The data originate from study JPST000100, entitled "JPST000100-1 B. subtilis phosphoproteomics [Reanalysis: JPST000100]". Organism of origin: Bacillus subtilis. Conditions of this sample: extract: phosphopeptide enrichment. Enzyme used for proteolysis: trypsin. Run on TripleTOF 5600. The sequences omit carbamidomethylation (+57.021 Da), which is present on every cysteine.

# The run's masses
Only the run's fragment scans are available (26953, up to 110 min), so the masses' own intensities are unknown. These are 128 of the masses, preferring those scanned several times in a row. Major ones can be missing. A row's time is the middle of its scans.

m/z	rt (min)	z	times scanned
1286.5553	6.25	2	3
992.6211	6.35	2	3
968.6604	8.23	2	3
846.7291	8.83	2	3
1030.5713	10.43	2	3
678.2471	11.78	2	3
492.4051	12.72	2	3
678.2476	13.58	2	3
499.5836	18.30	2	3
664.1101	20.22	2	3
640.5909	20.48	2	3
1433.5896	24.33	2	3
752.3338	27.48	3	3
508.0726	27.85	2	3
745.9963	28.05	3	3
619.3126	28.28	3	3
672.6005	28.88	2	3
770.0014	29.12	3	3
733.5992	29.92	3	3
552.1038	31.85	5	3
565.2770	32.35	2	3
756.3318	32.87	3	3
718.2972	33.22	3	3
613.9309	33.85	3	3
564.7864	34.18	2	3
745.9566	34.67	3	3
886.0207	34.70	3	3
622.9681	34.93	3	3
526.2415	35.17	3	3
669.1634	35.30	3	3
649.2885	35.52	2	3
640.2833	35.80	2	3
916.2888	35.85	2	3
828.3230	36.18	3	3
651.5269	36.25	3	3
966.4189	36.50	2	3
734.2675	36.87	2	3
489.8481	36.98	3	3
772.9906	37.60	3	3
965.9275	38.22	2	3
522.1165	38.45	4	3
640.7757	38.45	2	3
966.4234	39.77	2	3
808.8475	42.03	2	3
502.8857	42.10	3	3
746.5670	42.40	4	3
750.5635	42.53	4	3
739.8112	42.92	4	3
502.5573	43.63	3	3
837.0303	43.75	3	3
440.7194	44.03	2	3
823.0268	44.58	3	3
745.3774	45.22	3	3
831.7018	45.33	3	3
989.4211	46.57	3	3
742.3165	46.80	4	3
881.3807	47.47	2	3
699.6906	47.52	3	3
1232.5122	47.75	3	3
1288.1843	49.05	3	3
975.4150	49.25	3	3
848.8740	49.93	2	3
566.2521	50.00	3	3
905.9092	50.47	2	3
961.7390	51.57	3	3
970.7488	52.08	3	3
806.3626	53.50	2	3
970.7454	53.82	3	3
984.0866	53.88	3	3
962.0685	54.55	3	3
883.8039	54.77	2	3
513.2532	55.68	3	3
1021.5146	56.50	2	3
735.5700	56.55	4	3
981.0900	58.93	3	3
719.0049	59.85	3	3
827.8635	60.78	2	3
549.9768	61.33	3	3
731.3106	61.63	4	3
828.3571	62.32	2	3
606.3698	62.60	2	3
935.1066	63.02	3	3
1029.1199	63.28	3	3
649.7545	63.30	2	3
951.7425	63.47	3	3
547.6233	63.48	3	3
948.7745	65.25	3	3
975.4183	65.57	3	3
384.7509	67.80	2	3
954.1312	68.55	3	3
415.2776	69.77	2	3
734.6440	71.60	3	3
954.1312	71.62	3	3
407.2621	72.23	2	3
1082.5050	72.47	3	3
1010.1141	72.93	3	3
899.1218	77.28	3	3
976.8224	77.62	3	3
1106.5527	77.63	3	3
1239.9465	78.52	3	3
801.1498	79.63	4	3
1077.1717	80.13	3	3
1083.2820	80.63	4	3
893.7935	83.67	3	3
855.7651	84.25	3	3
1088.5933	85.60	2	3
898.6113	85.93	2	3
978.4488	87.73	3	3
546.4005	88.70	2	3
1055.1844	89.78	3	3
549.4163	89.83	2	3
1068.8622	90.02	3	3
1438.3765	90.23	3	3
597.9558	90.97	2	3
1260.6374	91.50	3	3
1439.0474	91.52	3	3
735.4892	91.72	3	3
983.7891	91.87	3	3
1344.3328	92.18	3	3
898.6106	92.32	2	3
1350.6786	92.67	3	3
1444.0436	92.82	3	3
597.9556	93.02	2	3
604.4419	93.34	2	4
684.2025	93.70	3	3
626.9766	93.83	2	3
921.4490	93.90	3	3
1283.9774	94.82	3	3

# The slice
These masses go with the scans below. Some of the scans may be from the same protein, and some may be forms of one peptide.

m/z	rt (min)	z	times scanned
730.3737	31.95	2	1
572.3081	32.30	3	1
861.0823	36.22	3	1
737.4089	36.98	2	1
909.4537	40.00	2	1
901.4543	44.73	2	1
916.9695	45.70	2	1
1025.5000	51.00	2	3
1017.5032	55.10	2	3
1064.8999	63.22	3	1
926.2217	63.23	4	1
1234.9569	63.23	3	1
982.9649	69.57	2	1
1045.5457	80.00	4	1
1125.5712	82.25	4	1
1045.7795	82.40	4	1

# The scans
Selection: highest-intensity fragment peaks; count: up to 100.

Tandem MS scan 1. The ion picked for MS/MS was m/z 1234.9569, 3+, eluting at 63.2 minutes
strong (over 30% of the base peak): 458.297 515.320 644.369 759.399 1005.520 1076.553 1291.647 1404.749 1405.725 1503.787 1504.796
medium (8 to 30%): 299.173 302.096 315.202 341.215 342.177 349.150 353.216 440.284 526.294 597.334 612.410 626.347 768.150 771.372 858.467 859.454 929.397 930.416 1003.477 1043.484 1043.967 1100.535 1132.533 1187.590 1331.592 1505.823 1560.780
Explained peaks: 458.297: y(4)+, 515.320: y(5)+, 644.369: y(6)+, 759.399: y(7)+, 858.467: y(8)+, 1005.520: y(9)+, 1076.553: y(10)+, 1291.647: y(12)+, 1404.749: y(13)+, 1503.787: y(14)+, 612.410: b(6)+, 1043.484: b(19)++, 440.284: y(4)-H2O+, 626.347: y(6)-H2O+, 1187.590: y(11)-NH3+, 299.173: internal IAN, 302.096: internal DEG, 342.177: internal NNL, 1504.796: y(14)+ isotope
Interpretation: VLKSAIANAEHNYEMDANNLVISQAFVDEGPTLK picked at isotope +1 [45%]; alternatively VLKSAIANAEHN[+0.9840]YEMDANNLVISQAFVDEGPTLK [20%]; alternatively VLKSAIAN[+0.9840]AEHNYEMDANNLVISQAFVDEGPTLK [15%]
From: Large ribosomal subunit protein uL22 (rplV, P42060)

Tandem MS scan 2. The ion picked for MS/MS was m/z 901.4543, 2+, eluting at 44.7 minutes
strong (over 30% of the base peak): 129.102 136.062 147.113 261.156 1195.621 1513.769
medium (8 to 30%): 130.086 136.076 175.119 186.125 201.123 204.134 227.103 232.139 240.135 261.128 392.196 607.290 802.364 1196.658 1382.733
Explained peaks: 147.113: y(1)+, 204.134: y(2)+, 261.156: y(3)+, 392.196: y(4)+, 607.290: y(7)+, 1195.621: b(11)+, 129.102: y(1)-H2O+, 130.086: y(1)-NH3+, 186.125: y(2)-H2O+
Interpretation: CGINVRPVIADSGAMGGK [90%]
From: Proline--tRNA ligase (proS, O31755)

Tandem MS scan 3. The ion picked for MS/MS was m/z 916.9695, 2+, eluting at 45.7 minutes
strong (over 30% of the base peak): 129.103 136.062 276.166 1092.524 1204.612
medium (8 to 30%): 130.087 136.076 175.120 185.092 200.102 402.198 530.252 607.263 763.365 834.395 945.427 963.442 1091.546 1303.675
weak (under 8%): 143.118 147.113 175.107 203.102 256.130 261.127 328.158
Explained peaks: 175.120: y(1)+, 276.166: y(2)+, 607.263: y(5)+, 763.365: y(7)+, 834.395: y(8)+, 963.442: y(9)+, 1091.546: y(10)+, 1204.612: y(11)+, 1303.675: y(12)+, 203.102: b(2)+, 402.198: b(4)+, 530.252: b(5)+, 945.427: y(9)-H2O+, 185.092: b(2)-H2O+, 256.130: b(3)-H2O+, 175.107: a(2)+, 200.102: internal AQ, 328.158: internal AQQ
Interpretation: TTAQQVLKEAGVSEDTR [99%]
From: Small ribosomal subunit protein uS13 (rpsM, P20282)

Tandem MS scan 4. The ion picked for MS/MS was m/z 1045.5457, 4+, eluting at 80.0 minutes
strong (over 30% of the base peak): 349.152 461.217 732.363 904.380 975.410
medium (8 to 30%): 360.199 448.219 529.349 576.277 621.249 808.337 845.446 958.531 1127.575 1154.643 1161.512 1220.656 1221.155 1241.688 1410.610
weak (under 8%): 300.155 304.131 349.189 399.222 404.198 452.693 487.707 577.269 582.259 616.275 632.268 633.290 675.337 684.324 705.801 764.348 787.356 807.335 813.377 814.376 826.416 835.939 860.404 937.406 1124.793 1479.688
Explained peaks: nothing assigned
Interpretation: unidentified

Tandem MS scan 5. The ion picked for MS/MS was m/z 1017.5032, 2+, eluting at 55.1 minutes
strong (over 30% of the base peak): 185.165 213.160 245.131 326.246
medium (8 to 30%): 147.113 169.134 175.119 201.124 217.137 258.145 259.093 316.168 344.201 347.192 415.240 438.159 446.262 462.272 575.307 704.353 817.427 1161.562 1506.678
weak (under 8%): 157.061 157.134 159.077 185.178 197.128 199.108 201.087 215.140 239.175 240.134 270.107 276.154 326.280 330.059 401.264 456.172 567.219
Explained peaks: 147.113: y(1)+, 276.154: y(2)+, 347.192: y(3)+, 446.262: y(4)+, 575.307: y(5)+, 704.353: y(6)+, 817.427: y(7)+, 1161.562: y(11)+, 1506.678: y(14)+, 213.160: b(2)+, 326.246: b(3)+, 258.145: y(2)-H2O+, 185.165: a(2)+, 159.077: internal AS, 201.087: internal AE, 217.137: internal LM-CO, 245.131: internal LM, 259.093: internal EE, 316.168: internal LMA, 344.201: internal VLM, 415.240: internal VLMA
Interpretation: IVLMASEEGGTEIEEVAEK [99%]
From: Succinate--CoA ligase [ADP-forming] subunit beta (sucC, P80886)

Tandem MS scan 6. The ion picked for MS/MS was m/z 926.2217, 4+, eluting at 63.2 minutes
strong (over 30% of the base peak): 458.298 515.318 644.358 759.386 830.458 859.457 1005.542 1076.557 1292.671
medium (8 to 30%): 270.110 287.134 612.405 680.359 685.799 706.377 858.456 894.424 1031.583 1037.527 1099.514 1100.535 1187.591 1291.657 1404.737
Explained peaks: 458.298: y(4)+, 515.318: y(5)+, 644.358: y(6)+, 759.386: y(7)+, 858.456: y(8)+, 1005.542: y(9)+, 1076.557: y(10)+, 1291.657: y(12)+, 1404.737: y(13)+, 612.405: b(6)+, 706.377: b(13)++, 1187.591: y(11)-NH3+, 287.134: internal SQA, 859.457: y(8)+ isotope
Interpretation: VLKSAIANAEHNYEMDANNLVISQAFVDEGPTLK [90%]
From: Large ribosomal subunit protein uL22 (rplV, P42060)

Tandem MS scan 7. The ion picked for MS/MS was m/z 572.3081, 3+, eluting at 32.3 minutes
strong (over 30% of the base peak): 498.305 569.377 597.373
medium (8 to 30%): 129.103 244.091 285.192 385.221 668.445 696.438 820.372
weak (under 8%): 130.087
Explained peaks: 820.372: y(8)+, 385.221: b(3)+, 498.305: b(4)+, 597.373: b(5)+, 696.438: b(6)+, 129.103: y(1)-H2O+, 130.087: y(1)-NH3+, 569.377: a(5)+, 668.445: a(6)+
Interpretation: VRELVVQAGNTGTQDK [90%]
From: Flagellin (hag, P02968)

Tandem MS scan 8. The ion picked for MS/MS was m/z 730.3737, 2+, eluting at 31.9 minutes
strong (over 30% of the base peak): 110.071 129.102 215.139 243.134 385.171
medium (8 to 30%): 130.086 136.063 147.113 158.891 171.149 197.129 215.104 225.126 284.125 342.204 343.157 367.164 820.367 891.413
Against scan 7, this peptide measures about 255.17 Da lighter. Recurring here: that scan's y(8)+. Moved by the same mass: scan 7's b(4)+ to 243.134 (b(2)+ here), b(5)+ to 342.204 (b(3)+ here).
Explained peaks: 147.113: y(1)+, 820.367: y(8)+, 891.413: y(9)+, 243.134: b(2)+, 342.204: b(3)+, 129.102: y(1)-H2O+, 130.086: y(1)-NH3+, 225.126: b(2)-H2O+, 215.139: a(2)+
Interpretation: ELVVQAGNTGTQDK [90%]
From: Flagellin (hag, P02968)

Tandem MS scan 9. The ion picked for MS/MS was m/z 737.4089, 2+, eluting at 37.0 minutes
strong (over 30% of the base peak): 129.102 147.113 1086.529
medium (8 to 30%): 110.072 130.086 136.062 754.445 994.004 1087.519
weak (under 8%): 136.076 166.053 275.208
Explained peaks: 147.113: y(1)+, 275.208: y(2)+, 754.445: b(6)+, 1086.529: b(9)+, 129.102: y(1)-H2O+, 130.086: y(1)-NH3+
Interpretation: RLLIEEGCDIKK [90%]
From: Succinate--CoA ligase [ADP-forming] subunit beta (sucC, P80886)

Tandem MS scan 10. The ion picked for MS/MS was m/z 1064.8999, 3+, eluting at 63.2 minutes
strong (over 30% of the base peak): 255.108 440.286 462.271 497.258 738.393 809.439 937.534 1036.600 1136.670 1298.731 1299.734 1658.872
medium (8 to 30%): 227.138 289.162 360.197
Explained peaks: 289.162: y(3)+, 360.197: y(4)+, 497.258: y(5)+, 738.393: y(7)+, 809.439: y(8)+, 937.534: y(9)+, 1036.600: y(10)+, 1298.731: y(12)+, 1299.734: y(12)+ isotope
Interpretation: VAFTAEEAVESAKSLSSSVYVVKAQIHAGGR picked at isotope +1 [90%]
From: Succinate--CoA ligase [ADP-forming] subunit beta (sucC, P80886)

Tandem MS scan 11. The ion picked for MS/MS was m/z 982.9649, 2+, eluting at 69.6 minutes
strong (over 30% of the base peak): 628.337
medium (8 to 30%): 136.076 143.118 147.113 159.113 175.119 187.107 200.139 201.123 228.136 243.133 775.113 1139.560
Explained peaks: 175.119: y(1)+, 628.337: y(5)+, 187.107: b(2)+, 1139.560: y(10)-H3PO4+, 159.113: a(2)+, 200.139: internal NI-CO, 228.136: internal NI, 243.133: internal EL
Interpretation: SVEELVADLDS[+79.9663]VPENIR [90%]
From: Superoxide dismutase [Mn] (sodA, P54375)

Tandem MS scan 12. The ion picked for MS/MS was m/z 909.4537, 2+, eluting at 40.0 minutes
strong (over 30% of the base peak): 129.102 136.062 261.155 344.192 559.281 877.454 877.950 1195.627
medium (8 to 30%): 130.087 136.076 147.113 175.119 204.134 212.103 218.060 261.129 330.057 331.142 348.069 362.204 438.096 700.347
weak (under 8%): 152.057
Against scan 2, this peptide measures about 16.00 Da heavier. The peaks in common include that scan's b(11)+, y(1)+, y(2)+ and y(3)+.
Explained peaks: 147.113: y(1)+, 204.134: y(2)+, 261.155: y(3)+, 218.060: b(2)+, 331.142: b(3)+, 700.347: b(6)+, 1195.627: b(11)+, 129.102: y(1)-H2O+, 130.087: y(1)-NH3+, 344.192: y(4)-CH4SO+, 559.281: y(7)-CH4SO+, 877.454: p-CH4SO++, 877.950: p-CH4SO++ isotope
Interpretation: CGINVRPVIADSGAM[+15.9949]GGK [90%]
From: Proline--tRNA ligase (proS, O31755)

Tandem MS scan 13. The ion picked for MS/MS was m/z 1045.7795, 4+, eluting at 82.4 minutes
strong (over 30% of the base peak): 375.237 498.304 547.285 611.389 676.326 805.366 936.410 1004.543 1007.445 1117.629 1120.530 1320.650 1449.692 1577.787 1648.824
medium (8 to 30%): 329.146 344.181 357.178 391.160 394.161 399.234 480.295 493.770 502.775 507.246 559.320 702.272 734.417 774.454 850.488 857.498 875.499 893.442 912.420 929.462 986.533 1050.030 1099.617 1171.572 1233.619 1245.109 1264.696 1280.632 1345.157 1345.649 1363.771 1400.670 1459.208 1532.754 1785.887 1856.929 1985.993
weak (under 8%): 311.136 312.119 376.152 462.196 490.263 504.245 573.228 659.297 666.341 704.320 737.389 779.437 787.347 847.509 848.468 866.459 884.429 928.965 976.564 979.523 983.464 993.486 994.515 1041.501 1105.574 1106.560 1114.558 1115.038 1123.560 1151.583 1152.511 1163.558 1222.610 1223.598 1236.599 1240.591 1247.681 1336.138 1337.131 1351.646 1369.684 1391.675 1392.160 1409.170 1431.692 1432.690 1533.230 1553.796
Explained peaks: 375.237: y(3)+, 490.263: y(4)+, 547.285: y(5)+, 676.326: y(6)+, 805.366: y(7)+, 936.410: y(8)+, 1007.445: y(9)+, 1120.530: y(10)+, 1233.619: y(11)+, 1320.650: y(12)+, 1449.692: y(13)+, 1577.787: y(14)+, 1648.824: y(15)+, 1785.887: y(16)+, 893.442: y(16)++, 1856.929: y(17)+, 928.965: y(17)++, 993.486: y(18)++, 1050.030: y(19)++, 1114.558: y(20)++, 1171.572: y(21)++, 1245.109: y(22)++, 1280.632: y(23)++, 1345.157: y(24)++, 1409.170: y(25)++, 399.234: b(4)+, 498.304: b(5)+, 611.389: b(6)+, 774.454: b(7)+, 875.499: b(8)+, 1004.543: b(9)+, 502.775: b(9)++, 1117.629: b(10)+, 559.320: b(10)++, 1264.696: b(11)+, 1363.771: b(12)+, 659.297: y(6)-NH3+, 1431.692: y(13)-H2O+, 1236.599: y(22)-NH3++, 1336.138: y(24)-H2O++, 1400.670: y(25)-NH3++, 480.295: b(5)-H2O+, 857.498: b(8)-H2O+, 986.533: b(9)-H2O+, 493.770: b(9)-H2O++, 1099.617: b(10)-H2O+, 1247.681: b(11)-NH3+, 847.509: a(8)+, 311.136: internal QEA-H2O, 329.146: internal QEA, 344.181: internal TEI, 357.178: internal VQE, 376.152: internal YTE-H2O, 391.160: internal FNE, 394.161: internal YTE, 504.245: internal FVQE, 507.246: internal LYTE, 929.462: y(17)++ isotope, 1345.649: y(24)++ isotope, 1432.690: y(13)-H2O+ isotope
Interpretation: AAQKVLYTEIFVQEAFNEIEAHAKESLIAMEEGDSLR [99%]
From: Probable acyl-CoA dehydrogenase (fadE, O32176)

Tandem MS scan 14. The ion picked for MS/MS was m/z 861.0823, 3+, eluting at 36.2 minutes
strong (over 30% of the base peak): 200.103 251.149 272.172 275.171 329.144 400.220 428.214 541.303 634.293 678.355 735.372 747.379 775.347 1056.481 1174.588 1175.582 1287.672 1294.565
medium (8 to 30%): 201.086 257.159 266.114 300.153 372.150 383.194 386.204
Explained peaks: 275.171: y(2)+, 775.347: y(7)+, 1056.481: y(10)+, 1294.565: y(12)+, 200.103: b(3)+, 329.144: b(4)+, 428.214: b(5)+, 541.303: b(6)+, 678.355: b(7)+, 735.372: b(8)+, 1174.588: b(12)+, 1287.672: b(13)+, 257.159: y(2)-H2O+, 386.204: y(3)-H2O+, 400.220: a(5)+, 201.086: internal AE, 251.149: internal IH, 300.153: internal AEV, 372.150: internal GGQE, 1175.582: b(12)+ isotope
Interpretation: AGAEVIHGPLNDIHTSGHGGQEEQK [90%]
From: Ribonuclease J1 (rnjA, Q45493)

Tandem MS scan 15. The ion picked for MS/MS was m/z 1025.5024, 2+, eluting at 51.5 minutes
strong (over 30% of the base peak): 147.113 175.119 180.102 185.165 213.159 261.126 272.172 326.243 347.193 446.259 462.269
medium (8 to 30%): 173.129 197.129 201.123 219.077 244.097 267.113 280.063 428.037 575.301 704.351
Compared with scan 5, the neutral mass is about 16.00 Da heavier. Recurring here: scan 5's b(2)+, b(3)+, y(1)+, y(3)+, y(4)+, y(5)+ and y(6)+.
Explained peaks: 147.113: y(1)+, 347.193: y(3)+, 446.259: y(4)+, 575.301: y(5)+, 704.351: y(6)+, 213.159: b(2)+, 326.243: b(3)+, 185.165: a(2)+, 219.077: internal M[+15.9949]A, 261.126: internal LM[+15.9949]
Interpretation: IVLM[+15.9949]ASEEGGTEIEEVAEK [90%]
From: Succinate--CoA ligase [ADP-forming] subunit beta (sucC, P80886)

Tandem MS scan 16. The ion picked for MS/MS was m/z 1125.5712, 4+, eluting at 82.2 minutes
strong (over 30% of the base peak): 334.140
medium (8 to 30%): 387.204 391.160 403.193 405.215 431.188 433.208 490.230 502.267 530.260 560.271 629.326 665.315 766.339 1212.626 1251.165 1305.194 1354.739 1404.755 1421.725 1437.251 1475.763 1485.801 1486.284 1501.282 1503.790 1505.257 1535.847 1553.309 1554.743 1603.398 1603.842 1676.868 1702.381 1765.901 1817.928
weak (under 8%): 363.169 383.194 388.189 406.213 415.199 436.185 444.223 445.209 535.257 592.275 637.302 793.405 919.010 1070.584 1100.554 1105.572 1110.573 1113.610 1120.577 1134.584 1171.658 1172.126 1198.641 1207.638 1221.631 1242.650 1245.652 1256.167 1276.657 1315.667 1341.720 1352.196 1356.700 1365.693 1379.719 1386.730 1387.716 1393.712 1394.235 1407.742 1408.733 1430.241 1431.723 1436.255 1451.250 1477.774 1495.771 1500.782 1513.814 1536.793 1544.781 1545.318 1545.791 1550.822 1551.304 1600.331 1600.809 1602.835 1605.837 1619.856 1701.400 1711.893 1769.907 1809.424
Explained peaks: 665.315: y(6)+, 793.405: y(7)+, 1251.165: y(21)++, 1393.712: y(24)++, 1503.790: y(26)++, 1553.309: y(27)++, 1602.835: y(28)++, 1711.893: y(30)++, 1817.928: y(32)++, 334.140: b(3)+, 433.208: b(4)+, 490.230: b(5)+, 637.302: b(6)+, 766.339: b(7)+, 1242.650: y(21)-NH3++, 1356.700: y(23)-NH3++, 1544.781: y(27)-NH3++, 1809.424: y(32)-NH3++, 415.199: b(4)-H2O+, 405.215: a(4)+, 383.194: internal VPDA, 530.260: internal PDAFV, 560.271: internal PAVYE, 629.326: internal PDAFVV
Interpretation: ADFVGFEVPDAFVVGYGLDYAERYRNLPYIGVLKPAVYES [90%]
From: Hypoxanthine-guanine phosphoribosyltransferase (hprT, P37472)

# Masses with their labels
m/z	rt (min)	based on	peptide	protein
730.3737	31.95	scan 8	ELVVQAGNTGTQDK	hag
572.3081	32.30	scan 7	VRELVVQAGNTGTQDK	hag
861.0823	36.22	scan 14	AGAEVIHGPLNDIHTSGHGGQEEQK	rnjA
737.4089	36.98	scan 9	RLLIEEGCDIKK	sucC
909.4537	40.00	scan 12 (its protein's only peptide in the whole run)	CGINVRPVIADSGAM[+15.9949]GGK	proS (rests on one peptide)
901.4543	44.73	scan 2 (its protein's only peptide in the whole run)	CGINVRPVIADSGAMGGK	proS (rests on one peptide)
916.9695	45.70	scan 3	TTAQQVLKEAGVSEDTR	rpsM
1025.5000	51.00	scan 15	IVLM[+15.9949]ASEEGGTEIEEVAEK	sucC
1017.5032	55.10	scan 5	IVLMASEEGGTEIEEVAEK	sucC
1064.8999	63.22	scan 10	VAFTAEEAVESAKSLSSSVYVVKAQIHAGGR picked at isotope +1	sucC
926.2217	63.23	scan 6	VLKSAIANAEHNYEMDANNLVISQAFVDEGPTLK	rplV
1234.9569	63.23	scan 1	VLKSAIANAEHNYEMDANNLVISQAFVDEGPTLK picked at isotope +1 (uncertain)	rplV
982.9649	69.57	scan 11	SVEELVADLDS[+79.9663]VPENIR	sodA
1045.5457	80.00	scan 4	no label	-
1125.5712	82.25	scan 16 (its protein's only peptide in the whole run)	ADFVGFEVPDAFVVGYGLDYAERYRNLPYIGVLKPAVYES	hprT (rests on one peptide)
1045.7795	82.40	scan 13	AAQKVLYTEIFVQEAFNEIEAHAKESLIAMEEGDSLR	fadE

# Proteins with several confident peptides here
- Scans 5, 9, 10 and 15: 3 peptides of Succinate--CoA ligase [ADP-forming] subunit beta (sucC, P80886). These scans cover residues 24-54, 95-106 and 121-139 of its 385 residues.
- Scans 7 and 8: 2 peptides of Flagellin (hag, P02968). These scans cover residues 90-105 of its 304 residues.